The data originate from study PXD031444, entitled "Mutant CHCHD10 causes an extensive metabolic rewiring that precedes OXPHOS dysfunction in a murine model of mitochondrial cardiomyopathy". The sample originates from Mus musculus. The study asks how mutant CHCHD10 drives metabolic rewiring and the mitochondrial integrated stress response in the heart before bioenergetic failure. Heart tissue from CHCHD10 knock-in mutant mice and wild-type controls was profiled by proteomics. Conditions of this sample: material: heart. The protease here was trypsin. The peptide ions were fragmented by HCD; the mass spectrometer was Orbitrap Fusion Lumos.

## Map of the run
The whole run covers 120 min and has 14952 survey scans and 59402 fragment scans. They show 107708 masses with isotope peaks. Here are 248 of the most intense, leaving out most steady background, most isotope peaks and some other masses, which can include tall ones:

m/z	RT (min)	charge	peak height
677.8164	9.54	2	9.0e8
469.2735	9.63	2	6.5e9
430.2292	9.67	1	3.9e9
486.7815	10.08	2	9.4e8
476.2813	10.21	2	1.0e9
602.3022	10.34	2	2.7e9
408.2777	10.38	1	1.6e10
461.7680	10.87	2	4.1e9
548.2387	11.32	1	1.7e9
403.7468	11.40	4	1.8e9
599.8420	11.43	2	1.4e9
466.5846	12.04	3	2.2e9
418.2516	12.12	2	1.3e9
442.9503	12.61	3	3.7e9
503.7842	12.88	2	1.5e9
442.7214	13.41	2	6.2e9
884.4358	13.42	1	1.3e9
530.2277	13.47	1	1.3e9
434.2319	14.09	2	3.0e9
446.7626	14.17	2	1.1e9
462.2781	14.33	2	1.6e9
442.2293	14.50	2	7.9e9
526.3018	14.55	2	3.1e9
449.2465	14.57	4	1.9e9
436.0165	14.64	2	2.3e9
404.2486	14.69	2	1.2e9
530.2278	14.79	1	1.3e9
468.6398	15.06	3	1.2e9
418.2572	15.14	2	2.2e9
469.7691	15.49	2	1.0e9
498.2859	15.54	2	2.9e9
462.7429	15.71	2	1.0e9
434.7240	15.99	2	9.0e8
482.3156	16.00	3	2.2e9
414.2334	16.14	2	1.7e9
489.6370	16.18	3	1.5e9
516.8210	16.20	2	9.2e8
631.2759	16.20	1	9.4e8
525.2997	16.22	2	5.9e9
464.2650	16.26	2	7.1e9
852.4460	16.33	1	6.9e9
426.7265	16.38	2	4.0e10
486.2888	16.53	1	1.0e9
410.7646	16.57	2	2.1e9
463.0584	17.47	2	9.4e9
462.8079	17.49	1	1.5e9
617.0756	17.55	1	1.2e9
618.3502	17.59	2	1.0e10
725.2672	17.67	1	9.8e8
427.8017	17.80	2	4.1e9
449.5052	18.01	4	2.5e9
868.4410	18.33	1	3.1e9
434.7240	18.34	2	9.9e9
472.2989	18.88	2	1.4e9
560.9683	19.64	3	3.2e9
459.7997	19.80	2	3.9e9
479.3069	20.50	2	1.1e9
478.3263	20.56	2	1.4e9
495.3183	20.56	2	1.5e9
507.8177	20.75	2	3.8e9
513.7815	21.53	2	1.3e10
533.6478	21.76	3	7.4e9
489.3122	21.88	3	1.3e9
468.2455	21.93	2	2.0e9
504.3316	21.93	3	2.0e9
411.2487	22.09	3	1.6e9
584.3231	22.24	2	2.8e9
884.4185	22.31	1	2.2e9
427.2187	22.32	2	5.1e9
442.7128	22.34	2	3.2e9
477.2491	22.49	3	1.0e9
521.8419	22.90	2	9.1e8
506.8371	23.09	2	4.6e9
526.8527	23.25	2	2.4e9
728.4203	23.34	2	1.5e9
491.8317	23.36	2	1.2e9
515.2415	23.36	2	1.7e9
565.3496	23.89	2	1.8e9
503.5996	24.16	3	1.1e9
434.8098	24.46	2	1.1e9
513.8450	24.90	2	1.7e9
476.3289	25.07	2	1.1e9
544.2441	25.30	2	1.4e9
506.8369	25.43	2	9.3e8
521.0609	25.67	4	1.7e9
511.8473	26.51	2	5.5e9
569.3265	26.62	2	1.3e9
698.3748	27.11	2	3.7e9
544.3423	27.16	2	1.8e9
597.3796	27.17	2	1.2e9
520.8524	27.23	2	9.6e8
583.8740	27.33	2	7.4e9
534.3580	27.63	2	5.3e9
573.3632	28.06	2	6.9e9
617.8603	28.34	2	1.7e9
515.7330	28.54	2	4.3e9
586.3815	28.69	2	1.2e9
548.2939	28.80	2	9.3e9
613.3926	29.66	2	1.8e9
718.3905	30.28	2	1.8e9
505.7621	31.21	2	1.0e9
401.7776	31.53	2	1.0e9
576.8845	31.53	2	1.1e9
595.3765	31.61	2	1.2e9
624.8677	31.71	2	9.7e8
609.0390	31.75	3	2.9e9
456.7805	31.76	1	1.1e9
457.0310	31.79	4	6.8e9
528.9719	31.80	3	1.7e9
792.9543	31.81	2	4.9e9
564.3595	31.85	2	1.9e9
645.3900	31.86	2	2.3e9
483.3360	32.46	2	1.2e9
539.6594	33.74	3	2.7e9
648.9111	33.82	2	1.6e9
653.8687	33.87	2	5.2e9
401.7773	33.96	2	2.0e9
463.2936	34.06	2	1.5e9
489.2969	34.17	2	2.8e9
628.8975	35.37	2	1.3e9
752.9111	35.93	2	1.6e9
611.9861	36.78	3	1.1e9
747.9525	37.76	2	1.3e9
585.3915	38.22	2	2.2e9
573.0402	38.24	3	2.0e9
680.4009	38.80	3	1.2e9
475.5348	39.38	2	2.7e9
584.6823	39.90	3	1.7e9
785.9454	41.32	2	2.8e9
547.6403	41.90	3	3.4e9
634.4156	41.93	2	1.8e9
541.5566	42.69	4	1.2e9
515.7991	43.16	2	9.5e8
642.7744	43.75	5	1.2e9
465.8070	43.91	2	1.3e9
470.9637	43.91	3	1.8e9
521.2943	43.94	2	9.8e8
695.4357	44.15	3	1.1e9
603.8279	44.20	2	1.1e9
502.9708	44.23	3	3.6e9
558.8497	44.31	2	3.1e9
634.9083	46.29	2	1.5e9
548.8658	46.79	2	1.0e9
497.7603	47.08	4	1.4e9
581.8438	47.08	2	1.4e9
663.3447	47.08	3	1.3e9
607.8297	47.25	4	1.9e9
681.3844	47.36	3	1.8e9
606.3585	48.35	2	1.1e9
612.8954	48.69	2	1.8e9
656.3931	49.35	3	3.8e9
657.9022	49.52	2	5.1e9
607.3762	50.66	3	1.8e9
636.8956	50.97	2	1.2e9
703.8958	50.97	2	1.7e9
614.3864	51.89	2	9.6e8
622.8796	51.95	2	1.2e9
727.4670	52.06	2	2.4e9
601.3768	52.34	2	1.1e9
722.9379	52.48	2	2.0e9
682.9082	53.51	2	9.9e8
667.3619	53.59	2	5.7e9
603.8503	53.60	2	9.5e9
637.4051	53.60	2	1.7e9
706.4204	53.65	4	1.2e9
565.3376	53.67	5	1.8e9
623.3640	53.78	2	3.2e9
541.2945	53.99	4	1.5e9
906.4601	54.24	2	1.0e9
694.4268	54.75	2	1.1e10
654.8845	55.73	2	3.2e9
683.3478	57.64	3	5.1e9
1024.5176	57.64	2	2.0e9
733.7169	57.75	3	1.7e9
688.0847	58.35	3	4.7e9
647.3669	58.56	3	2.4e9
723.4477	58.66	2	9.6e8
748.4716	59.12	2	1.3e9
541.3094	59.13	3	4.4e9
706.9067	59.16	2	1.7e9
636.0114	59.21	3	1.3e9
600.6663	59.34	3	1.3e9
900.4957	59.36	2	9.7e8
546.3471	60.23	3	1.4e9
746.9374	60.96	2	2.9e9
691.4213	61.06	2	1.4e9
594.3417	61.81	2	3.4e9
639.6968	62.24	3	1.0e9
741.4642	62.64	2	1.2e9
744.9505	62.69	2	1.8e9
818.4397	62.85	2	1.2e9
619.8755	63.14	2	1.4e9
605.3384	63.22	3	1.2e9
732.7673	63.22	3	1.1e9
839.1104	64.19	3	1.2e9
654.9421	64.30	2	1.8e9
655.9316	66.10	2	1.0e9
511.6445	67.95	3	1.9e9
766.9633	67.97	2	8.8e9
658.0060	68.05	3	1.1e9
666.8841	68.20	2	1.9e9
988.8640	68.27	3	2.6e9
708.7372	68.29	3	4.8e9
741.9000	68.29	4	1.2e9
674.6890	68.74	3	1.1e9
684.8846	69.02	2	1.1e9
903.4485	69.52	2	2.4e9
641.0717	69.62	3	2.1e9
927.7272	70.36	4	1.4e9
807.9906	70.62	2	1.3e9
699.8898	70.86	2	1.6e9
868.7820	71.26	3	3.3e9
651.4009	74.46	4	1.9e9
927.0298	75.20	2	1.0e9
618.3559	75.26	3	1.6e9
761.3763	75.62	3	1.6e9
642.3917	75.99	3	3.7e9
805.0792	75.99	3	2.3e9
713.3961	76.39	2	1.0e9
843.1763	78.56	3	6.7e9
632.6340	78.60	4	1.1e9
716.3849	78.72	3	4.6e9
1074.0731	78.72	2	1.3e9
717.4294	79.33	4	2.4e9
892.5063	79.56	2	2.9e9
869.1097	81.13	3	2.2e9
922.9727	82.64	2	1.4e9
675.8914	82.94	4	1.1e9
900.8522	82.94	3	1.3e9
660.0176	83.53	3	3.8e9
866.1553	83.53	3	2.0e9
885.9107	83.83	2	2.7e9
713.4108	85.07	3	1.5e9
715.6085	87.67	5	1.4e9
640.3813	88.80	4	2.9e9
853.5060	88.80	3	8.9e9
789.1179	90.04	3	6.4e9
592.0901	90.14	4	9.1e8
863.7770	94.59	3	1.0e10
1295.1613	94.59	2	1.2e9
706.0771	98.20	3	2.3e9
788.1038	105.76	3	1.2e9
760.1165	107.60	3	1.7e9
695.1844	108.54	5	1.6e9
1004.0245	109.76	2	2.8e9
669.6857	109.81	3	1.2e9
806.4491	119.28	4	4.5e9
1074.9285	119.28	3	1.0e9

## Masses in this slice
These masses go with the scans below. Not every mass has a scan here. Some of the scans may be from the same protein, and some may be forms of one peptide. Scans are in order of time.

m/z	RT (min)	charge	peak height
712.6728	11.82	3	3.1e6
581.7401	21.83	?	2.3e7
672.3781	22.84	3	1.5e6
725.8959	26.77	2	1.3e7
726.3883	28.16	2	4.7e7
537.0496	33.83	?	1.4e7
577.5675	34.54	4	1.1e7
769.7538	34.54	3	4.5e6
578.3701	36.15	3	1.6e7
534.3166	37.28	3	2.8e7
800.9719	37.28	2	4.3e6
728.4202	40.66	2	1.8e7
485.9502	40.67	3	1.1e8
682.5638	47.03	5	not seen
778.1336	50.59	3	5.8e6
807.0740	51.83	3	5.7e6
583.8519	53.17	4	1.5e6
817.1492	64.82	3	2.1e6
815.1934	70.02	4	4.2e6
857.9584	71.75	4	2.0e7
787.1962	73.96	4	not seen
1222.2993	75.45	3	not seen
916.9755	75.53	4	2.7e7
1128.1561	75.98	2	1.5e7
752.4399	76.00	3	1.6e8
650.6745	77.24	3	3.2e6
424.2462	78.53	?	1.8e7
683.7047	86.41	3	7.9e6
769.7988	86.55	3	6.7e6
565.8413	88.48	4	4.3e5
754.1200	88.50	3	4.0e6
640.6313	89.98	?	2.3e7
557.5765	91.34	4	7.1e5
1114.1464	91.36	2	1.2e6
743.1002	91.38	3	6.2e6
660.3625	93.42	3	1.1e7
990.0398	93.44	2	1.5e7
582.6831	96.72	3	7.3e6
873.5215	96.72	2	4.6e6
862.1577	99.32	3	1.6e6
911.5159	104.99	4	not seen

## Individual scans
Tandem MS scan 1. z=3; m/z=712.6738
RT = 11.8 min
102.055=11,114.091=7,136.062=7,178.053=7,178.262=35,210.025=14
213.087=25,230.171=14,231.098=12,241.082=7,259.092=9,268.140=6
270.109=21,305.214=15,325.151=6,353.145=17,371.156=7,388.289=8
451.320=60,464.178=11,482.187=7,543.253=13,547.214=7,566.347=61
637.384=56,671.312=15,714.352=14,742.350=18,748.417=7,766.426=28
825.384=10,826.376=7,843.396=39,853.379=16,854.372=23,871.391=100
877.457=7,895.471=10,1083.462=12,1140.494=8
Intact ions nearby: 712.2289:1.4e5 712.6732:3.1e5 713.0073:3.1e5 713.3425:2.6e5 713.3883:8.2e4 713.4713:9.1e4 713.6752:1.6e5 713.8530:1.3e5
Sequence: QREEQAEPDGTEEADK(tmtpro) (99%)
Fragment matches: imm(E) at 102.055; internal-PD at 213.087; internal-TE at 231.098; internal-EE-H2O at 241.082; internal-EE at 259.092; b2-NH3+ at 268.140; internal-PDG at 270.109; tag ion at 305.214; internal-PDGT at 371.156; y1+ at 451.320; b4+ at 543.253; y2+ at 566.347; y3+ at 637.384; b5+ at 671.312; a6+ at 714.352; b6+ at 742.350; y4-H2O+ at 748.417; y4+ at 766.426; a7+ at 843.396; b7-H2O+ at 853.379; b7-NH3+ at 854.372; b7+ at 871.391; y5-H2O+ at 877.457; y5+ at 895.471; b9+ at 1083.462; b10+ at 1140.494

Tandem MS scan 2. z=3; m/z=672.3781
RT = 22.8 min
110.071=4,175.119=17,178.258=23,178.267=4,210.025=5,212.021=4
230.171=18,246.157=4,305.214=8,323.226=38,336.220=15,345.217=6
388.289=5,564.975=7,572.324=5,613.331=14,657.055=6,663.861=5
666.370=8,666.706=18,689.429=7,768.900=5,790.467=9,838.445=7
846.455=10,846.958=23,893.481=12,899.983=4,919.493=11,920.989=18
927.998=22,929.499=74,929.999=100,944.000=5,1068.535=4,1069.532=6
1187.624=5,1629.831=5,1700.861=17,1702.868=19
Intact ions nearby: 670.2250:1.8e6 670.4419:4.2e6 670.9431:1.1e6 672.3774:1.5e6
Sequence: none found

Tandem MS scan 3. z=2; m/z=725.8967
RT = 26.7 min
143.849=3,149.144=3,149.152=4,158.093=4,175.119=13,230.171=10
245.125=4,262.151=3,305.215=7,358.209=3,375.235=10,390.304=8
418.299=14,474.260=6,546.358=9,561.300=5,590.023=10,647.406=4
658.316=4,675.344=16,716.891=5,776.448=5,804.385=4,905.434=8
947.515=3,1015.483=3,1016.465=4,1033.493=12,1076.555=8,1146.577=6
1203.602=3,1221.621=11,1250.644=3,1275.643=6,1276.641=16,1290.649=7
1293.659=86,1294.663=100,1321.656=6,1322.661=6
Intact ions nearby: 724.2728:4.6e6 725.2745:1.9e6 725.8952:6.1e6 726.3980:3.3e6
Sequence: (tmtpro)-LQTENGELSR (99%)
Fragment matches: y1-NH3+ at 158.093; y1+ at 175.119; y2-NH3+ at 245.125; y2+ at 262.151; tag ion at 305.215; y3-NH3+ at 358.209; y3+ at 375.235; a1+ at 390.304; b1+ at 418.299; b2+ at 546.358; y5+ at 561.300; b3+ at 647.406; y6-NH3+ at 658.316; y6+ at 675.344; parent-H2O++ at 716.891; b4+ at 776.448; y7+ at 804.385; y8+ at 905.434; b6+ at 947.515; y9-H2O+ at 1015.483; y9-NH3+ at 1016.465; y9+ at 1033.493; b7+ at 1076.555

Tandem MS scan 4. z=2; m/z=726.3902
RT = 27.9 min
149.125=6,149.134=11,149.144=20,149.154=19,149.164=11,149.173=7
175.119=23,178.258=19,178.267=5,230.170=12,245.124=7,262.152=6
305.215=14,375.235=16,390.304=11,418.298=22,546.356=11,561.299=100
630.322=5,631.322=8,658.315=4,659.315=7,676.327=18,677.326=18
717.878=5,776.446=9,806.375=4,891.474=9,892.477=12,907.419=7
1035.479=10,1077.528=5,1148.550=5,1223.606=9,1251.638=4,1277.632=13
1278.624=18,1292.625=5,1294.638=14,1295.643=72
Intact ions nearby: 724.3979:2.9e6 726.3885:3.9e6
Compared with scan 3, the neutral mass is about 0.99 Da heavier. Shared peaks include that scan's b1+, b2+, b4+, y1+, y2+, y3+ and y5+. Moved by the same mass: that scan's b7+ to 1077.528, y6+ to 676.327.
Sequence: (tmtpro)-LQTEN(deam)GELSR (99%)
Fragment matches: y1+ at 175.119; y2-NH3+ at 245.124; y2+ at 262.152; tag ion at 305.215; y3+ at 375.235; a1+ at 390.304; b1+ at 418.298; b2+ at 546.356; y5+ at 561.299; y6-H2O+ at 658.315; y6+ at 676.327; parent-NH3++ at 717.878; b4+ at 776.446; b5+ at 891.474; b7+ at 1077.528

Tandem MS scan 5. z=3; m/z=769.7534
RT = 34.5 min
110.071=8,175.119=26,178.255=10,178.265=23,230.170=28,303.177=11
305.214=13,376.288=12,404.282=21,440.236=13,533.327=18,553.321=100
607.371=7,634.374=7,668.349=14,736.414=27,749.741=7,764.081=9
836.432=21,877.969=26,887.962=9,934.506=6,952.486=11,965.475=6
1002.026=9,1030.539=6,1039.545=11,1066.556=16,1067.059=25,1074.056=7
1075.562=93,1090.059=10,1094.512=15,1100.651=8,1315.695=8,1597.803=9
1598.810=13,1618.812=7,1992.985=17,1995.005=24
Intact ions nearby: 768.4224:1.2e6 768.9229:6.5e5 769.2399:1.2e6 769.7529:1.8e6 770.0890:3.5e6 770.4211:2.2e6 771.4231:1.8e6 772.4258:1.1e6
Sequence: (tmtpro)-VETSDEEIK(tmtpro)DLHQR (99%)
Fragment matches: imm(H) at 110.071; y1+ at 175.119; y2+ at 303.177; tag ion at 305.214; a1+ at 376.288; b1+ at 404.282; y3+ at 440.236; b2+ at 533.327; y4+ at 553.321; y7++ at 607.371; b3+ at 634.374; y5+ at 668.349; y9++ at 736.414; parent-NH3+++ at 764.081; b5+ at 836.432; b10++ at 877.969; y12++ at 887.962; b11++ at 934.506; y13++ at 952.486; b6+ at 965.475; b7+ at 1094.512; y6+ at 1100.651

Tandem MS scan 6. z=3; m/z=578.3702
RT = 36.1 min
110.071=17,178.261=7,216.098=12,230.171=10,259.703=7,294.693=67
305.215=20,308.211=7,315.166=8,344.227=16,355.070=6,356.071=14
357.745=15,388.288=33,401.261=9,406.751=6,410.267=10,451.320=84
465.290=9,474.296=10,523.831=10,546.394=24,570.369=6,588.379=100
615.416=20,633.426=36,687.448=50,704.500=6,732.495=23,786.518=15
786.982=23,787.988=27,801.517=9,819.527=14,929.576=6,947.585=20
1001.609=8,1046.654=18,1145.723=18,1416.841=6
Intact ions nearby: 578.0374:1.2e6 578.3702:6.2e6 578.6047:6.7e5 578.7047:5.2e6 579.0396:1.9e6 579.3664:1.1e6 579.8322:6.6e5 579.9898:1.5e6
Sequence: K(tmtpro)LSVSQVVHK(tmtpro) (80%); or (tmtpro)-KLSVSQVVHK(tmtpro) (20%)
Fragment matches (first sequence): imm(H) at 110.071; internal-SQ at 216.098; y2++ at 294.693; tag ion at 305.215; b3-H2O++ at 308.211; internal-VSQ at 315.166; y3++ at 344.227; b4-H2O++ at 357.745; b5-H2O++ at 401.261; b5++ at 410.267; y1+ at 451.320; b6-H2O++ at 465.290; b6++ at 474.296; b7++ at 523.831; b2+ at 546.394; y2-H2O+ at 570.369; y2+ at 588.379; b3-H2O+ at 615.416; b3+ at 633.426; y3+ at 687.448; a4+ at 704.500; b4+ at 732.495; y4+ at 786.518; b5-H2O+ at 801.517; b5+ at 819.527; b6-H2O+ at 929.576; b6+ at 947.585; y6+ at 1001.609; b7+ at 1046.654; b8+ at 1145.723

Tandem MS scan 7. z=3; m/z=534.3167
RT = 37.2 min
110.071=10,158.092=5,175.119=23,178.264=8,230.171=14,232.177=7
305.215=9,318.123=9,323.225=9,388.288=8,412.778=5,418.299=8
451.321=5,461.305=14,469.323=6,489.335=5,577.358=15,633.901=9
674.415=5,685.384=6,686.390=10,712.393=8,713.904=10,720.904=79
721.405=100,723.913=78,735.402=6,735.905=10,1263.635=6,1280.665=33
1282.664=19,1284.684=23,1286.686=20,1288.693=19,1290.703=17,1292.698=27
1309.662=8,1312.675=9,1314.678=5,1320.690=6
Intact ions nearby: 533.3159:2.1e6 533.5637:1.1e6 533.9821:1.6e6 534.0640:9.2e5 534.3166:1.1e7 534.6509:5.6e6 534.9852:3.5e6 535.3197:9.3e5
Sequence: (tmtpro)-SK(tmtpro)LESLC(cam)R (90%)
Fragment matches: y1-NH3+ at 158.092; y1+ at 175.119; tag ion at 305.215; y2-NH3+ at 318.123; b2++ at 412.778; b3++ at 469.323; b5++ at 577.358; b6++ at 633.901

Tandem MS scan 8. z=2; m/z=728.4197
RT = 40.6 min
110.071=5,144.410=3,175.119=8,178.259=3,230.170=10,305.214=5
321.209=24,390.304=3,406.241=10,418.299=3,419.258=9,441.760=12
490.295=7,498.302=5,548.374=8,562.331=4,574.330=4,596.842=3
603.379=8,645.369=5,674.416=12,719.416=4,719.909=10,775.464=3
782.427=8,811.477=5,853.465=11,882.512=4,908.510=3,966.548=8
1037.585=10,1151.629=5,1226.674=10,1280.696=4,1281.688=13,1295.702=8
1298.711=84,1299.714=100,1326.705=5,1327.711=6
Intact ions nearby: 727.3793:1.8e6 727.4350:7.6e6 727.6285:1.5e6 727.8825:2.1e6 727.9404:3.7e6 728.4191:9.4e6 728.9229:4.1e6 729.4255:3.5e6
Sequence: (tmtpro)-NALAHALQSAR (99%)
Fragment matches: imm(H) at 110.071; y1+ at 175.119; tag ion at 305.214; b5++ at 406.241; b1+ at 419.258; b6++ at 441.760; b2+ at 490.295; b7++ at 498.302; b8++ at 562.331; y5+ at 574.330; b9-H2O++ at 596.842; b3+ at 603.379; y6+ at 645.369; b4+ at 674.416; parent-H2O++ at 719.416; parent-NH3++ at 719.909; y7+ at 782.427; b5+ at 811.477; y8+ at 853.465; b6+ at 882.512; y9+ at 966.548; y10+ at 1037.585

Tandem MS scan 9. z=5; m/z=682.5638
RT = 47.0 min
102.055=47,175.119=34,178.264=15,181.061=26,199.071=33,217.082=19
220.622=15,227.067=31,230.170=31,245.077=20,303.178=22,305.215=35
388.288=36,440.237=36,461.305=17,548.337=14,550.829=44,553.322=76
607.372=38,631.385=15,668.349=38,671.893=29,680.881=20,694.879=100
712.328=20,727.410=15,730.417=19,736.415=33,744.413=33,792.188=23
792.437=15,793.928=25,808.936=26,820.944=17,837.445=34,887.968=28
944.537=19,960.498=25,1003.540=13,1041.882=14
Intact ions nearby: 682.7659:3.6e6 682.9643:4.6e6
Against scan 5, the neutral mass is about 1101.54 Da heavier. Recurring here: that scan's y1+, y2+, y3+, y4+, y5+, y7++, y9++ and y12++.
Sequence: EDESIRPFK(tmtpro)VETSDEEIK(tmtpro)DLHQR (99%)
Fragment matches: a1+ at 102.055; y1+ at 175.119; a2+ at 217.082; y3++ at 220.622; b2-H2O+ at 227.067; b2+ at 245.077; y2+ at 303.178; tag ion at 305.215; y3+ at 440.237; internal-K(tmtpro)D at 548.337; y6++ at 550.829; y4+ at 553.322; y7++ at 607.372; y5+ at 668.349; y8++ at 671.893; b9-H2O++ at 694.879; b6-H2O+ at 712.328; y9-H2O++ at 727.410; y9++ at 736.415; b10-H2O++ at 744.413; y10++ at 793.928; b11-H2O++ at 808.936; y11++ at 837.445; y12++ at 887.968; b14-H2O++ at 960.498

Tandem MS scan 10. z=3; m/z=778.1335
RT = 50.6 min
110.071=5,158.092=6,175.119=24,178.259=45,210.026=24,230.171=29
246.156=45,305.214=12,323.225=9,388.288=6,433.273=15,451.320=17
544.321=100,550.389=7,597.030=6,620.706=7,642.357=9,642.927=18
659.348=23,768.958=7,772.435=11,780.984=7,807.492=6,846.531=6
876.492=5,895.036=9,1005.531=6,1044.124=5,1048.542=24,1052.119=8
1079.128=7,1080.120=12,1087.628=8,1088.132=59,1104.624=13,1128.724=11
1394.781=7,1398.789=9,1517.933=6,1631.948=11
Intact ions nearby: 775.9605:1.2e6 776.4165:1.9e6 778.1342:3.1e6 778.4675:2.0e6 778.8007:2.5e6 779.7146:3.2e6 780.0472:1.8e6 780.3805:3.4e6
Sequence: (tmtpro)-K(tmtpro)K(tmtpro)DFELN(deam)ALNAR (95%)
Fragment matches: y1-NH3+ at 158.092; y1+ at 175.119; y2+ at 246.156; tag ion at 305.214; y5+ at 544.321; b3++ at 642.927; y6+ at 659.348; y7+ at 772.435; b5++ at 780.984; b7++ at 895.036; b10++ at 1044.124; y9+ at 1048.542

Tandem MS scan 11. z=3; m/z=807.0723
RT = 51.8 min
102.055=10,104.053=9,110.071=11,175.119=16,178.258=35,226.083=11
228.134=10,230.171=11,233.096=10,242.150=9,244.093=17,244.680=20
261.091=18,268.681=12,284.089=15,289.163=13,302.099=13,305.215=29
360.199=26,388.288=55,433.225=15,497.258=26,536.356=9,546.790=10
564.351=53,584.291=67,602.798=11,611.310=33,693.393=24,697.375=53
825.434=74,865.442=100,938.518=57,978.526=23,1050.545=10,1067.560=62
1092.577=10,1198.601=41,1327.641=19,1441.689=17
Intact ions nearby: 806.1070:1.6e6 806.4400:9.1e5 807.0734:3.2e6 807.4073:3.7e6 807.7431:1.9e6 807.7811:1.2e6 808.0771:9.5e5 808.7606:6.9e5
Sequence: K(tmtpro)MEGDLNEMEIQLSHANR (98%)
Fragment matches: imm(E) at 102.055; imm(M) at 104.053; imm(H) at 110.071; y1+ at 175.119; internal-NE-H2O at 226.083; internal-LN at 228.134; internal-ME-CO at 233.096; internal-IQ at 242.150; internal-NE at 244.093; internal-ME at 261.091; internal-EGD-H2O at 284.089; y2+ at 289.163; internal-EGD at 302.099; tag ion at 305.215; y3+ at 360.199; b5++ at 433.225; y4+ at 497.258; a2+ at 536.356; b7++ at 546.790; b2+ at 564.351; y5+ at 584.291; b8-NH3++ at 602.798; b8++ at 611.310; b3+ at 693.393; y6+ at 697.375; y7+ at 825.434; b5+ at 865.442; y8+ at 938.518; b6+ at 978.526; y9+ at 1067.560; b7+ at 1092.577; y10+ at 1198.601; y11+ at 1327.641; y12+ at 1441.689

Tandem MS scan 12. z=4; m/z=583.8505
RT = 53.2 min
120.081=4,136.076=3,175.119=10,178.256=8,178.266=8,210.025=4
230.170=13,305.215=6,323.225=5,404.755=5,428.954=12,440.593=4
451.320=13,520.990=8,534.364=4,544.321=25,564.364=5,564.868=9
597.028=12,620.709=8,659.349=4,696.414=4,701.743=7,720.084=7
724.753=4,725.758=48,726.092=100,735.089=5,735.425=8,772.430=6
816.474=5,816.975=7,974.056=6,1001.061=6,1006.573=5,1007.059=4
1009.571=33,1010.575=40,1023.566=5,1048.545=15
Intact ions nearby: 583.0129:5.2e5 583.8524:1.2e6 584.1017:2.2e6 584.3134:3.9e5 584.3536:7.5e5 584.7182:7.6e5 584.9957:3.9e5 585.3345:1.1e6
Same neutral mass as scan 10, at another charge, but 3 min later. The peaks in common include that scan's y1+, y5+, y6+, y7+ and y9+.
Sequence: (tmtpro)-K(tmtpro)K(tmtpro)DFELN(deam)ALNAR (98%)
Fragment matches: imm(F) at 120.081; y1+ at 175.119; tag ion at 305.215; b3+++ at 428.954; b5+++ at 520.990; y5+ at 544.321; b7+++ at 597.028; b8+++ at 620.709; y6+ at 659.349; b10+++ at 696.414; y7+ at 772.430; y9+ at 1048.545

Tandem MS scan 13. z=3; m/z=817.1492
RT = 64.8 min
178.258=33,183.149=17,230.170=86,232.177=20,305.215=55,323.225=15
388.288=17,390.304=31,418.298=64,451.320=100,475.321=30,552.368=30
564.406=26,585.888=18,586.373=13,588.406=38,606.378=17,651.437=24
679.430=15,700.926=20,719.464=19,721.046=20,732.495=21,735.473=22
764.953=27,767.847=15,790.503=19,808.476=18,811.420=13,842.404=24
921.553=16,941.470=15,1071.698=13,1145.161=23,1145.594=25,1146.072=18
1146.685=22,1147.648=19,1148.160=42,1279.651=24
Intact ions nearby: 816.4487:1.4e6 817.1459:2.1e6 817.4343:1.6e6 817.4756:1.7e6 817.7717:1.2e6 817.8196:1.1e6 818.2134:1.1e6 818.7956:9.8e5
Sequence: (tmtpro)-GK(tmtpro)LTYTQQLEDLK(tmtpro) (90%)
Fragment matches: tag ion at 305.215; y1+ at 451.320; y2+ at 564.406; b5++ at 586.373; y3+ at 679.430; b7++ at 700.926; b8++ at 764.953; y4+ at 808.476; y5+ at 921.553

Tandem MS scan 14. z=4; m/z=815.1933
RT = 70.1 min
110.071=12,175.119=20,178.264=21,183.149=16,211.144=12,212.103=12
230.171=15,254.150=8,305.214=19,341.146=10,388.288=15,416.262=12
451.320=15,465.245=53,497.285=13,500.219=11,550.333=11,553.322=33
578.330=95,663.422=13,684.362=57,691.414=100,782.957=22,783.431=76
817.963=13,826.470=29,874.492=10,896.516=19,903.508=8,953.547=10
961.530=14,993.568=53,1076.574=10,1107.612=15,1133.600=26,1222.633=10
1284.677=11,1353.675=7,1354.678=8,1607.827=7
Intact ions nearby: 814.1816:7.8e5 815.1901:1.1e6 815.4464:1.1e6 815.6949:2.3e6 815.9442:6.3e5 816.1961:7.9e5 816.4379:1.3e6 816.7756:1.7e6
Sequence: (tmtpro)-C(cam)IIPNETK(tmtpro)SPGVMDNPLVMHQLR (99%)
Fragment matches: imm(H) at 110.071; y1+ at 175.119; internal-IP-CO at 183.149; internal-IP at 211.144; internal-PN at 212.103; internal-PGV at 254.150; tag ion at 305.214; internal-PNE at 341.146; y3+ at 416.262; b1+ at 465.245; y8++ at 497.285; internal-PGVMD at 500.219; a2+ at 550.333; y4+ at 553.322; b2+ at 578.330; a3+ at 663.422; y5+ at 684.362; b3+ at 691.414; b8++ at 782.957; y6+ at 783.431; b9-NH3++ at 817.963; b9++ at 826.470; internal-PNETK(tmtpro) at 874.492; y7+ at 896.516; b11++ at 903.508; internal-PNETK(tmtpro)S at 961.530; y8+ at 993.568; y9+ at 1107.612; y10+ at 1222.633; y11+ at 1353.675; y11+ 13C at 1354.678

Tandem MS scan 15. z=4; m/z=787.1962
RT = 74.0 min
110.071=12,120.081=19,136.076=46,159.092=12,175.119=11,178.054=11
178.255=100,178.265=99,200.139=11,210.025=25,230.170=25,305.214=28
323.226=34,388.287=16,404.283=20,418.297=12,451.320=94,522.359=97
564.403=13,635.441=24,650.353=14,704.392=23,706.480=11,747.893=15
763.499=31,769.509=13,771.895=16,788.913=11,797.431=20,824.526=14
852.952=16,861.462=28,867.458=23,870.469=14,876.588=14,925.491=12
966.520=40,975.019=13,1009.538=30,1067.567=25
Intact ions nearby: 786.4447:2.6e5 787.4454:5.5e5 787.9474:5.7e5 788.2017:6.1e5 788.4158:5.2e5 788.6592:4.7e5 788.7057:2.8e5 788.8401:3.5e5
Sequence: VGNEYVTK(tmtpro)GQNVQQVSYAIGALAK(tmtpro) (90%)
Fragment matches: imm(Y) at 136.076; tag ion at 305.214; y1+ at 451.320; y2+ at 522.359; y3+ at 635.441; y4+ at 706.480; b11++ at 747.893; y5+ at 763.499; b12-NH3++ at 788.913; b12++ at 797.431; b13-NH3++ at 852.952; b13++ at 861.462; y6+ at 876.588; b14++ at 925.491; b15-NH3++ at 966.520; b15++ at 975.019; b16-H2O++ at 1009.538

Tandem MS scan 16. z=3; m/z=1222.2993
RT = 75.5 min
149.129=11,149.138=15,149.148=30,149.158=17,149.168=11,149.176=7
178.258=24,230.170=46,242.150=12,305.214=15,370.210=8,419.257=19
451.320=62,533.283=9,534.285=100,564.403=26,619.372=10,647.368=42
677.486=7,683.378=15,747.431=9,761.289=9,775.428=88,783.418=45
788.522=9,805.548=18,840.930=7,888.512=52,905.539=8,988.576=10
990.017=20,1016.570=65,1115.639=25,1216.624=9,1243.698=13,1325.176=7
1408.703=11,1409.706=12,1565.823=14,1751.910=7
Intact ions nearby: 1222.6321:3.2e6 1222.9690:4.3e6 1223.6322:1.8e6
Sequence: (tmtpro)-NDLQLQVQAEQDNLADAEERC(cam)DQLIK(tmtpro) (99%)
Fragment matches: internal-LQ at 242.150; tag ion at 305.214; internal-QLQ at 370.210; b1+ at 419.257; y1+ at 451.320; b2+ at 534.285; y2+ at 564.403; a3+ at 619.372; b3+ at 647.368; y3+ at 677.486; y8++ at 683.378; a4+ at 747.431; b4+ at 775.428; y10++ at 783.418; y4-NH3+ at 788.522; y4+ at 805.548; y11++ at 840.930; b5+ at 888.512; a6+ at 988.576; y14++ at 990.017; b6+ at 1016.570; b7+ at 1115.639; parent-NH3+++ at 1216.624; b8+ at 1243.698; y10+ at 1565.823

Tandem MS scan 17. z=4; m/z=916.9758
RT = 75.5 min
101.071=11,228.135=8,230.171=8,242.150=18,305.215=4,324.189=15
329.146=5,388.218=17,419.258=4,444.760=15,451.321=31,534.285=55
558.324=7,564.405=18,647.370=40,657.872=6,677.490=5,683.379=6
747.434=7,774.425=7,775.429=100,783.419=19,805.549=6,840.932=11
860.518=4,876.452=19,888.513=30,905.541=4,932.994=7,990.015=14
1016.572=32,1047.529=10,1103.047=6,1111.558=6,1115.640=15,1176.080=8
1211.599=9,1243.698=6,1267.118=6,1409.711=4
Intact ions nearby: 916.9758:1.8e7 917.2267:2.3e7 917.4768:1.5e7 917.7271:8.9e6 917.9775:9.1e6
Same neutral mass as scan 16, at another charge and at about the same time. Recurring here: scan 16's y1+, y2+, y3+, y4+, y8++, y10++, y11++ and y14++.
Sequence: (tmtpro)-NDLQLQVQAEQDNLADAEERC(cam)DQLIK(tmtpro) (99%)
Fragment matches: imm(Q) at 101.071; internal-QV at 228.135; internal-LQ at 242.150; tag ion at 305.215; internal-QAE at 329.146; b1+ at 419.258; y1+ at 451.321; b2+ at 534.285; y2+ at 564.405; b3+ at 647.370; y3+ at 677.490; y8++ at 683.379; a4+ at 747.434; b4+ at 775.429; y10++ at 783.419; y4+ at 805.549; y11++ at 840.932; a5+ at 860.518; y12++ at 876.452; b5+ at 888.513; y13++ at 932.994; y14++ at 990.015; b6+ at 1016.572; y15++ at 1047.529; y16-NH3++ at 1103.047; y16++ at 1111.558; b7+ at 1115.640; y17++ at 1176.080; y18++ at 1211.599; b8+ at 1243.698; y19-NH3++ at 1267.118

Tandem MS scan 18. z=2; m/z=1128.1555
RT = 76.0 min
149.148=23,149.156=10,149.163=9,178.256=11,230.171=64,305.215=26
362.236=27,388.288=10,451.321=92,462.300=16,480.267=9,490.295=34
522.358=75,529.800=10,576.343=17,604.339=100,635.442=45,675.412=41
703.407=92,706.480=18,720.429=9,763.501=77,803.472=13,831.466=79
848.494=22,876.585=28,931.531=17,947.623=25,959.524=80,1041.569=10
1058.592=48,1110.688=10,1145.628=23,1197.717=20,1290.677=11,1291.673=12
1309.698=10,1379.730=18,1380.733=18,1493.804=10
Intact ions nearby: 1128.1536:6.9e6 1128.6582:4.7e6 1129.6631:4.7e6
Compared with scan 15, this peptide measures about 890.46 Da lighter. Recurring here: scan 15's y1+, y2+, y3+, y4+, y5+ and y6+.
Sequence: (tmtpro)-GQNVQQVSYAIGALAK(tmtpro) (99%)
Fragment matches: tag ion at 305.215; b1+ at 362.236; y1+ at 451.321; a2+ at 462.300; b2+ at 490.295; y2+ at 522.358; a3+ at 576.343; b3+ at 604.339; y3+ at 635.442; a4+ at 675.412; b4+ at 703.407; y4+ at 706.480; y5+ at 763.501; a5+ at 803.472; b5+ at 831.466; y6+ at 876.585; a6+ at 931.531; y7+ at 947.623; b6+ at 959.524; b7-NH3+ at 1041.569; b7+ at 1058.592; y8+ at 1110.688; b8+ at 1145.628; y9+ at 1197.717; b9-H2O+ at 1290.677; b9-NH3+ at 1291.673; b10+ at 1379.730; b10+ 13C at 1380.733

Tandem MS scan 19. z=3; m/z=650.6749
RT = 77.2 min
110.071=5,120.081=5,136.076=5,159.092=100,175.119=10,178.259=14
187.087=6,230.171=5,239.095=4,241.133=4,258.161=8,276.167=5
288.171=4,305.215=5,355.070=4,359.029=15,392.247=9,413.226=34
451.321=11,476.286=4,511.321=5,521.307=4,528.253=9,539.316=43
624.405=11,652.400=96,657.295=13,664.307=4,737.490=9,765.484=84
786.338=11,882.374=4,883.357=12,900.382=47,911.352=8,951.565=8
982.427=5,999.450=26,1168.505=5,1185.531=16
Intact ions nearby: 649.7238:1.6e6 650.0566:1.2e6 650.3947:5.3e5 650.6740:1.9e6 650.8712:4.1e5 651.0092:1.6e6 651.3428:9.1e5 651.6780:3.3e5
Sequence: (tmtpro)-SFLIWVNEEDHTR (99%)
Fragment matches: imm(H) at 110.071; imm(F) at 120.081; imm(W) at 159.092; y1+ at 175.119; y2+ at 276.167; tag ion at 305.215; b1+ at 392.247; y3+ at 413.226; a2+ at 511.321; b2-H2O+ at 521.307; y4+ at 528.253; b2+ at 539.316; a3+ at 624.405; b3+ at 652.400; y5+ at 657.295; a4+ at 737.490; b4+ at 765.484; y6+ at 786.338; y7-H2O+ at 882.374; y7-NH3+ at 883.357; y7+ at 900.382; b5+ at 951.565; y8-NH3+ at 982.427; y8+ at 999.450; y9-NH3+ at 1168.505; y9+ at 1185.531

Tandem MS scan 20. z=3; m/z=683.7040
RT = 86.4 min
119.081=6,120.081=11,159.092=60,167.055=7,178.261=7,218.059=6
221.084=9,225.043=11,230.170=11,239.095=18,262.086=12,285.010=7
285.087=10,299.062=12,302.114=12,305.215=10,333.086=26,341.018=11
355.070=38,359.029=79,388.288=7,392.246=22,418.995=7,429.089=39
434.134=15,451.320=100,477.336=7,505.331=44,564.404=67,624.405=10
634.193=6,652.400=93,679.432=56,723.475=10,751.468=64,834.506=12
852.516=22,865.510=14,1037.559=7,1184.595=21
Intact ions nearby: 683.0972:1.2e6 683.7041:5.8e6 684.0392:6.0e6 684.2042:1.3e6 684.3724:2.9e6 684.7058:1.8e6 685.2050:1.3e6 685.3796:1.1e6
Sequence: (tmtpro)-SIFVTC(cam)GDWDLK(tmtpro) (99%)
Fragment matches: imm(F) at 120.081; imm(W) at 159.092; internal-C(cam)G at 218.059; internal-TC(cam) at 262.086; internal-DW at 302.114; tag ion at 305.215; internal-C(cam)GD at 333.086; b1+ at 392.246; internal-TC(cam)GD at 434.134; y1+ at 451.320; a2+ at 477.336; b2+ at 505.331; y2+ at 564.404; a3+ at 624.405; b3+ at 652.400; y3+ at 679.432; a4+ at 723.475; b4+ at 751.468; b5-H2O+ at 834.506; b5+ at 852.516; y4+ at 865.510; y6+ at 1037.559; b8+ at 1184.595

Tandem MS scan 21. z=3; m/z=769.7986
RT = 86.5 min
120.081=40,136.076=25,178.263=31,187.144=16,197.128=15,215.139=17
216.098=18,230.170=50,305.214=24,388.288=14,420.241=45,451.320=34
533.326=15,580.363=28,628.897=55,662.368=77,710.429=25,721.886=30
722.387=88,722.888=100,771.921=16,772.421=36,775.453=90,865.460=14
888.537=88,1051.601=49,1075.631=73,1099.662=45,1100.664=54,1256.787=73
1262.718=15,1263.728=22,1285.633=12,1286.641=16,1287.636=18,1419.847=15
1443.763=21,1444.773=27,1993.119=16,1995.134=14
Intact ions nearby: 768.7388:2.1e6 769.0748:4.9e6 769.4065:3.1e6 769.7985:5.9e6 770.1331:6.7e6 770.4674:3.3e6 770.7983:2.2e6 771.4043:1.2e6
Sequence: (tmtpro)-DLELLYPFK(tmtpro)EK(tmtpro) (99%)
Fragment matches: imm(F) at 120.081; imm(Y) at 136.076; tag ion at 305.214; b1+ at 420.241; y1+ at 451.320; b2+ at 533.326; y2+ at 580.363; y5++ at 628.897; b3+ at 662.368; y6++ at 710.429; b4+ at 775.453; b5+ at 888.537; b6+ at 1051.601; y5+ at 1256.787; y6+ at 1419.847

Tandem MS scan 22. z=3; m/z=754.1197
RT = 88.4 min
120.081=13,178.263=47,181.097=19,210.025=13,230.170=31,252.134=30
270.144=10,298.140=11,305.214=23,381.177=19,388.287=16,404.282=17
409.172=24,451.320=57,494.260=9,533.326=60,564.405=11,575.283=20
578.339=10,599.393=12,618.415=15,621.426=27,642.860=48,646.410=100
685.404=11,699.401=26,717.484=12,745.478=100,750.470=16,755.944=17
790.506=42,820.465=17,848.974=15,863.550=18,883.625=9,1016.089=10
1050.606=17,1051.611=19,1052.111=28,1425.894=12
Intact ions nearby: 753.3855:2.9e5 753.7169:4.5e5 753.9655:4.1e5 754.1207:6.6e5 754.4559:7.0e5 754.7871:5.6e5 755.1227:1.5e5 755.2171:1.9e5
Sequence: (tmtpro)-GK(tmtpro)TMEEILEGLK(tmtpro) (99%)
Fragment matches: tag ion at 305.214; y1+ at 451.320; y2+ at 564.405; b5++ at 578.339; y3+ at 621.426; b6++ at 642.860; b7++ at 699.401; y4+ at 750.470; b8++ at 755.944; b9++ at 820.465; b10++ at 848.974; y5+ at 863.550

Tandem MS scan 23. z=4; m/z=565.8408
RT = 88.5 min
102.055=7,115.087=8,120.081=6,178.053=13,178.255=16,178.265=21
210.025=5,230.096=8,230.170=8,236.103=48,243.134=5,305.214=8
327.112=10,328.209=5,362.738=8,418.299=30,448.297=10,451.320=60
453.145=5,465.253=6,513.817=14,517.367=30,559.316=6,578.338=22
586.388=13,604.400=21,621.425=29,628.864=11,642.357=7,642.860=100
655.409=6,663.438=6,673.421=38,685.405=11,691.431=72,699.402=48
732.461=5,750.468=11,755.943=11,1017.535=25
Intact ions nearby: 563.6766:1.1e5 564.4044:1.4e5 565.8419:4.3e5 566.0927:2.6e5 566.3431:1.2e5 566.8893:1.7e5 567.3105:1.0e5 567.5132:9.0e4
The same neutral mass as scan 22, in a different charge state and at about the same time. Shared peaks include that scan's b5++, b6++, b7++, b8++, y1+, y3+ and y4+.
Sequence: (tmtpro)-GK(tmtpro)TMEEILEGLK(tmtpro) (99%)
Fragment matches: imm(E) at 102.055; internal-EI at 243.134; tag ion at 305.214; b3++ at 448.297; y1+ at 451.320; b4++ at 513.817; b5++ at 578.338; y3-NH3+ at 604.400; y3+ at 621.425; b6++ at 642.860; b7++ at 699.402; y4-H2O+ at 732.461; y4+ at 750.468; b8++ at 755.943

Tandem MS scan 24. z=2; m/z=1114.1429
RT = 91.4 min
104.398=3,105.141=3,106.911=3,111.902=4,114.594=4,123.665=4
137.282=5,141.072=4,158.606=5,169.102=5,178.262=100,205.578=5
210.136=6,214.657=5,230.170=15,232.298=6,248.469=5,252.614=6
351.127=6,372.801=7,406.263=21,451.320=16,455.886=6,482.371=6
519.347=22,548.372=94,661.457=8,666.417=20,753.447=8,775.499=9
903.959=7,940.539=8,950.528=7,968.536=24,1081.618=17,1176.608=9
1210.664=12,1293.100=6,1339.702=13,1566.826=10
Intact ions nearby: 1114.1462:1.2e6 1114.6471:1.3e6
Sequence: (tmtpro)-TLFSSQIEELNLPK(tmtpro) (99%)
Fragment matches: b1+ at 406.263; y1+ at 451.320; b2+ at 519.347; y2+ at 548.372; y3+ at 661.457; b3+ at 666.417; b4+ at 753.447; y4+ at 775.499; a6+ at 940.539; b6-H2O+ at 950.528; b6+ at 968.536; b7+ at 1081.618; b8+ at 1210.664; b9+ at 1339.702; b11+ at 1566.826

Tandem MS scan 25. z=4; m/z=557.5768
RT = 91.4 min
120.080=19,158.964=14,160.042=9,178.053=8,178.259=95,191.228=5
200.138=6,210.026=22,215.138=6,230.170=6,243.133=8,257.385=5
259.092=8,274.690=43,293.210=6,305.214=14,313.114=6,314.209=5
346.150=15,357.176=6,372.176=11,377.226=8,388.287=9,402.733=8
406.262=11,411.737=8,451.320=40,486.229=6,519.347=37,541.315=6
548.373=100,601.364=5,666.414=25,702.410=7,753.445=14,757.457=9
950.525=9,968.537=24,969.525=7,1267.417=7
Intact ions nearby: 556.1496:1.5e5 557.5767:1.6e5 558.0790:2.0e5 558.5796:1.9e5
The same neutral mass as scan 24, at another charge and at about the same time. Recurring here: scan 24's b1+, b2+, b3+, b4+, b6+, y1+ and y2+.
Sequence: (tmtpro)-TLFSSQIEELNLPK(tmtpro) (99%)
Fragment matches: imm(F) at 120.080; internal-IE-CO at 215.138; internal-IE at 243.133; internal-EE at 259.092; y2++ at 274.690; tag ion at 305.214; internal-ELN at 357.176; internal-IEE at 372.176; b1+ at 406.262; y1+ at 451.320; b2+ at 519.347; y2+ at 548.373; b3+ at 666.414; b4+ at 753.445; b6-H2O+ at 950.525; b6+ at 968.537

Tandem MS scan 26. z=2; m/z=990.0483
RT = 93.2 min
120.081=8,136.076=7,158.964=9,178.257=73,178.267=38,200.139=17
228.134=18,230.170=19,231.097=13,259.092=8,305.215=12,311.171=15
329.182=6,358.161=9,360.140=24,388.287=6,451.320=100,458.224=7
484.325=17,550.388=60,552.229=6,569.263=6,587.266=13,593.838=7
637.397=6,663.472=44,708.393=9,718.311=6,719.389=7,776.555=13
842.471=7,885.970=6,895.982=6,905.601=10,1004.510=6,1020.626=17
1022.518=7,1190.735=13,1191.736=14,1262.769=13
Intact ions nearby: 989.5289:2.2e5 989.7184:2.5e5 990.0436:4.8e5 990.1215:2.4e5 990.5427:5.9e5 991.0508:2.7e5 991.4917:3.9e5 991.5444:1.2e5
Sequence: NLTEEMAGLDEIIVK(tmtpro) (90%)
Fragment matches: a2+ at 200.139; b2+ at 228.134; internal-TE at 231.097; internal-EE at 259.092; tag ion at 305.215; b3-H2O+ at 311.171; b3+ at 329.182; internal-LDE at 358.161; internal-TEE at 360.140; y1+ at 451.320; b4+ at 458.224; y2+ at 550.388; b5+ at 587.266; y3+ at 663.472; b6+ at 718.311; y4+ at 776.555; y5+ at 905.601; y6+ at 1020.626; y8+ at 1190.735; y8+ 13C at 1191.736

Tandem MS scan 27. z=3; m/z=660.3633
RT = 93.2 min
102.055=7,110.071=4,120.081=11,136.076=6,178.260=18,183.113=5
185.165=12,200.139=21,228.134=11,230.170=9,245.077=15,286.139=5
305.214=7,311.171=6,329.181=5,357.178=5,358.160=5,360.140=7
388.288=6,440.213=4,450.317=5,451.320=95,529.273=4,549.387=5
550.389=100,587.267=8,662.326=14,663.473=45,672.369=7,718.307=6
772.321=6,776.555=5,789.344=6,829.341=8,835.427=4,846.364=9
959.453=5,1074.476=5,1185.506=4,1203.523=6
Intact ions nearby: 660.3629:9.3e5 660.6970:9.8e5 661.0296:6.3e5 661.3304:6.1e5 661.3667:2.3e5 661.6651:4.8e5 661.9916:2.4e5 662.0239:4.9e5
The same neutral mass as scan 26, at another charge and at about the same time. Shared peaks include scan 26's b2+, b3+, b5+, b6+, y1+, y2+, y3+ and y4+.
Sequence: NLTEEMAGLDEIIVK(tmtpro) (99%)
Fragment matches: imm(E) at 102.055; a2+ at 200.139; b2+ at 228.134; internal-DE at 245.077; internal-GLD at 286.139; tag ion at 305.214; b3-H2O+ at 311.171; b3+ at 329.181; internal-AGLD at 357.178; internal-LDE at 358.160; internal-TEE at 360.140; b4-H2O+ at 440.213; y1+ at 451.320; y2+ at 550.389; b5+ at 587.267; y3+ at 663.473; b6+ at 718.307; b7-NH3+ at 772.321; y4+ at 776.555; b7+ at 789.344; b8-NH3+ at 829.341; b8+ at 846.364; b9+ at 959.453; b10+ at 1074.476; b11-H2O+ at 1185.506; b11+ at 1203.523

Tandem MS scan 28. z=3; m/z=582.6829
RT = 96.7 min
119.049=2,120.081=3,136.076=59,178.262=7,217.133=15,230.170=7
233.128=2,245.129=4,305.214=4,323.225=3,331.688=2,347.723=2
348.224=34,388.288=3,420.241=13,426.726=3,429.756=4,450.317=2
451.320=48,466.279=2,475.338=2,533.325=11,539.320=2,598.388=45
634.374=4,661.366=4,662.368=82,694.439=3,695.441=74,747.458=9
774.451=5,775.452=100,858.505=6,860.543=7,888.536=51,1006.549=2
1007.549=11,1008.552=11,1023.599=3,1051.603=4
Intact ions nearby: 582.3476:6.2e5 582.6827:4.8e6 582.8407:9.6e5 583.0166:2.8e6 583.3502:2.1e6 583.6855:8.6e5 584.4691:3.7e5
Relative to scan 21, this peptide measures about 561.35 Da lighter. The peaks in common include scan 21's b1+, b2+, b3+, b4+, b5+, b6+ and y1+. Shifted by that mass, divided by the ion's charge: scan 21's y5+ to 695.441 (y3+ here), y5++ to 348.224 (y3++ here), y6+ to 858.505 (y4+ here), y6++ to 429.756 (y4++ here).
Sequence: (tmtpro)-DLELLYPFK(tmtpro) (99%)
Fragment matches: imm(F) at 120.081; imm(Y) at 136.076; internal-PF-CO at 217.133; internal-PF at 245.129; tag ion at 305.214; y3++ at 348.224; b1+ at 420.241; y4++ at 429.756; y1+ at 451.320; b2+ at 533.325; y2+ at 598.388; a3+ at 634.374; b3+ at 662.368; y3+ at 695.441; a4+ at 747.458; b4+ at 775.452; y4+ at 858.505; a5+ at 860.543; b5+ at 888.536; a6+ at 1023.599; b6+ at 1051.603

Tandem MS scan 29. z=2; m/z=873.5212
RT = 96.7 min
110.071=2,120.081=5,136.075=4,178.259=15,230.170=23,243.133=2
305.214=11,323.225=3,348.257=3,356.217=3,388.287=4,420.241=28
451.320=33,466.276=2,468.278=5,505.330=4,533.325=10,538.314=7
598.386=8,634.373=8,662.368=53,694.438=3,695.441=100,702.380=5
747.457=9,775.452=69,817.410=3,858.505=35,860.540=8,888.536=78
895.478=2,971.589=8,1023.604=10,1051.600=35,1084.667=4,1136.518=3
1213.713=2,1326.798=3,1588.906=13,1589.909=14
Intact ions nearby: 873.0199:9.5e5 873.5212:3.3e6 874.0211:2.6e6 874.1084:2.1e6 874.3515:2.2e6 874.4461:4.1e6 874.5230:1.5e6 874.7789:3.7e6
The same neutral mass as scan 28, at another charge and at about the same time. The peaks in common include that scan's b3+, b4+, b5+, b6+, y1+, y2+, y3+ and y4+.
Sequence: (tmtpro)-DLELLYPFK(tmtpro) (99%)
Fragment matches: imm(F) at 120.081; imm(Y) at 136.075; internal-LE at 243.133; tag ion at 305.214; internal-LEL at 356.217; b1+ at 420.241; y1+ at 451.320; a2+ at 505.330; b2+ at 533.325; y2+ at 598.386; a3+ at 634.373; b3+ at 662.368; y3+ at 695.441; a4+ at 747.457; b4+ at 775.452; y4+ at 858.505; a5+ at 860.540; b5+ at 888.536; y5+ at 971.589; a6+ at 1023.604; b6+ at 1051.600; y6+ at 1084.667; y7+ at 1213.713; y8+ at 1326.798

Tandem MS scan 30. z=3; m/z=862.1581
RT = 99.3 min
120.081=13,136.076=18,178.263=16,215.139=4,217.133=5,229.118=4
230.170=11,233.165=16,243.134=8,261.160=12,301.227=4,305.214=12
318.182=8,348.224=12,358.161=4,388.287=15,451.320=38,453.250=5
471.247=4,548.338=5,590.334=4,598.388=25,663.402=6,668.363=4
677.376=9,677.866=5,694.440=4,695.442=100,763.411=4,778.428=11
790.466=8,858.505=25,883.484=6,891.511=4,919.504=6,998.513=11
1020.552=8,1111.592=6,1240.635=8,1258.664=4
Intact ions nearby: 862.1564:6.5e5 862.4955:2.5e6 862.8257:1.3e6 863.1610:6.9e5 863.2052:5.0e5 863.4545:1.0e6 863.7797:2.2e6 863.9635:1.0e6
Against scan 29, this peptide measures about 838.42 Da heavier. The peaks in common include that scan's y1+, y2+, y3+ and y4+. Moved by the same mass: that scan's b1+ to 1258.664 (b8+ here).
Sequence: FLGYTEK(tmtpro)DLELLYPFK(tmtpro) (90%)
Fragment matches: imm(F) at 120.081; imm(Y) at 136.076; internal-LE-CO at 215.139; internal-DL at 229.118; a2+ at 233.165; internal-LE at 243.134; b2+ at 261.160; tag ion at 305.214; b3+ at 318.182; y3++ at 348.224; internal-DLE at 358.161; y1+ at 451.320; internal-DLEL at 471.247; internal-K(tmtpro)D at 548.338; y2+ at 598.388; internal-TEK(tmtpro) at 663.402; b9-H2O++ at 677.376; b9-NH3++ at 677.866; y3+ at 695.442; internal-TEK(tmtpro)D at 778.428; internal-EK(tmtpro)DL at 790.466; y4+ at 858.505; b8+ at 1258.664

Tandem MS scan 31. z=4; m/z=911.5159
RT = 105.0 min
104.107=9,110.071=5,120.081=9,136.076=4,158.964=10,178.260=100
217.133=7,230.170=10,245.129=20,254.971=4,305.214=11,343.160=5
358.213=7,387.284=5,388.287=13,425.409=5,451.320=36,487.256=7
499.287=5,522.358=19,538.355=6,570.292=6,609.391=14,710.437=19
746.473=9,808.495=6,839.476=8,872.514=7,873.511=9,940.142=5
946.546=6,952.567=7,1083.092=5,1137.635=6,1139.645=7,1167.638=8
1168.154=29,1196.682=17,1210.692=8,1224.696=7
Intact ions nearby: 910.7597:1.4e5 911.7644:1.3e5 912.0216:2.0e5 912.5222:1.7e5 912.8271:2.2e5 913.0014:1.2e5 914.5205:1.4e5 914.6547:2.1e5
Sequence: (tmtpro)-KVVDYTTAK(tmtpro)EFADSLGIPFLETSAK(tmtpro) (85%); or K(tmtpro)VVDYTTAK(tmtpro)EFADSLGIPFLETSAK(tmtpro) (5%)
Fragment matches (first sequence): imm(F) at 120.081; imm(Y) at 136.076; tag ion at 305.214; internal-IPF at 358.213; y1+ at 451.320; internal-PFLE at 487.256; y2+ at 522.358; y3+ at 609.391; y4+ at 710.437; b4+ at 746.473; y5+ at 839.476; b10++ at 872.514; y6+ at 952.567; b16++ at 1167.638; y8+ at 1196.682

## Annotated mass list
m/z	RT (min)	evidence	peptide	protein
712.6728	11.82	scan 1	QREEQAEPDGTEEADK(tmtpro)	Myh7
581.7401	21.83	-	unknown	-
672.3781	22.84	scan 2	unknown	-
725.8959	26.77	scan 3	(tmtpro)-LQTENGELSR	Myh7
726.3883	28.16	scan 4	(tmtpro)-LQTEN(deam)GELSR	Myh7
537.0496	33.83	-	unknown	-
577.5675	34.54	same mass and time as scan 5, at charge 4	(tmtpro)-VETSDEEIK(tmtpro)DLHQR	Ephx1
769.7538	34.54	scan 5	(tmtpro)-VETSDEEIK(tmtpro)DLHQR	Ephx1
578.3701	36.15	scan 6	K(tmtpro)LSVSQVVHK(tmtpro) (site uncertain)	Serpina3k
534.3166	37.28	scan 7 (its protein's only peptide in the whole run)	(tmtpro)-SK(tmtpro)LESLC(cam)R	Txlnb (or a close relative) (rests on one peptide)
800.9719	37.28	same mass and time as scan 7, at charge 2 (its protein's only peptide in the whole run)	(tmtpro)-SK(tmtpro)LESLC(cam)R	Txlnb (or a close relative) (rests on one peptide)
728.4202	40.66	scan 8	(tmtpro)-NALAHALQSAR	Myh7 (or a close relative)
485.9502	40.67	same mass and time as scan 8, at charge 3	(tmtpro)-NALAHALQSAR	Myh7 (or a close relative)
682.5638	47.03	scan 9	EDESIRPFK(tmtpro)VETSDEEIK(tmtpro)DLHQR	Ephx1
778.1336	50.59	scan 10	(tmtpro)-K(tmtpro)K(tmtpro)DFELN(deam)ALNAR	Myh7
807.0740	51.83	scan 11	K(tmtpro)MEGDLNEMEIQLSHANR	Myh7
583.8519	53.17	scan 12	(tmtpro)-K(tmtpro)K(tmtpro)DFELN(deam)ALNAR	Myh7
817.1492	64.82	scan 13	(tmtpro)-GK(tmtpro)LTYTQQLEDLK(tmtpro)	Myh7
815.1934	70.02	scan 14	(tmtpro)-C(cam)IIPNETK(tmtpro)SPGVMDNPLVMHQLR	Myh7
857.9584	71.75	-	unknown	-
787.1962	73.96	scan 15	VGNEYVTK(tmtpro)GQNVQQVSYAIGALAK(tmtpro)	Myh7
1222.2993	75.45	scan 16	(tmtpro)-NDLQLQVQAEQDNLADAEERC(cam)DQLIK(tmtpro)	Myh7
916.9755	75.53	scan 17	(tmtpro)-NDLQLQVQAEQDNLADAEERC(cam)DQLIK(tmtpro)	Myh7
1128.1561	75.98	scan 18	(tmtpro)-GQNVQQVSYAIGALAK(tmtpro)	Myh7
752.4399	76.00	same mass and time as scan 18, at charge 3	(tmtpro)-GQNVQQVSYAIGALAK(tmtpro)	Myh7
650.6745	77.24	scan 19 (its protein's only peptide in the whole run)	(tmtpro)-SFLIWVNEEDHTR	Ckmt1 (rests on one peptide)
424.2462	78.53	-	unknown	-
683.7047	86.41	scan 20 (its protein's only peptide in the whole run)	(tmtpro)-SIFVTC(cam)GDWDLK(tmtpro)	Eri3 (rests on one peptide)
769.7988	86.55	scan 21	(tmtpro)-DLELLYPFK(tmtpro)EK(tmtpro)	Ephx1
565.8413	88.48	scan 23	(tmtpro)-GK(tmtpro)TMEEILEGLK(tmtpro)	Serpina3k
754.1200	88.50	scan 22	(tmtpro)-GK(tmtpro)TMEEILEGLK(tmtpro)	Serpina3k
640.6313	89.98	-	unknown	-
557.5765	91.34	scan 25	(tmtpro)-TLFSSQIEELNLPK(tmtpro)	a variant or close relative of Serpina3k
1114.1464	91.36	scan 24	(tmtpro)-TLFSSQIEELNLPK(tmtpro)	a variant or close relative of Serpina3k
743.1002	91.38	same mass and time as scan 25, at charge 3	(tmtpro)-TLFSSQIEELNLPK(tmtpro)	a variant or close relative of Serpina3k
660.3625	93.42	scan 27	NLTEEMAGLDEIIVK(tmtpro)	Myh7
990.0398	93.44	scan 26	NLTEEMAGLDEIIVK(tmtpro)	Myh7
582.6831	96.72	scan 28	(tmtpro)-DLELLYPFK(tmtpro)	Ephx1
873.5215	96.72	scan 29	(tmtpro)-DLELLYPFK(tmtpro)	Ephx1
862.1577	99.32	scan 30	FLGYTEK(tmtpro)DLELLYPFK(tmtpro)	Ephx1
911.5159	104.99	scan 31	(tmtpro)-KVVDYTTAK(tmtpro)EFADSLGIPFLETSAK(tmtpro) (site uncertain)	Rab1a

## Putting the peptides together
- Scans 1, 3, 4, 8, 10, 11, 12, 13, 14, 15, 16, 17, 18, 26 and 27: 11 peptides of Myosin-7 (Myh7, Q91Z83). These scans cover residues 368-383, 406-429, 672-694, 885-910, 977-991, 1082-1093, 1280-1289, 1304-1316, 1327-1337 and 1617-1634 of its 1935 residues. 1 of the peptides could also come from a close relative.
- Scans 5, 9, 21, 28, 29 and 30: 5 peptides of Epoxide hydrolase 1 (Ephx1, Q9D379). These scans cover residues 44-66 and 271-288 of its 455 residues.
- Scans 6, 22, 23, 24 and 25: 3 peptides of Serine protease inhibitor A3K (Serpina3k, P07759) or of its close relatives.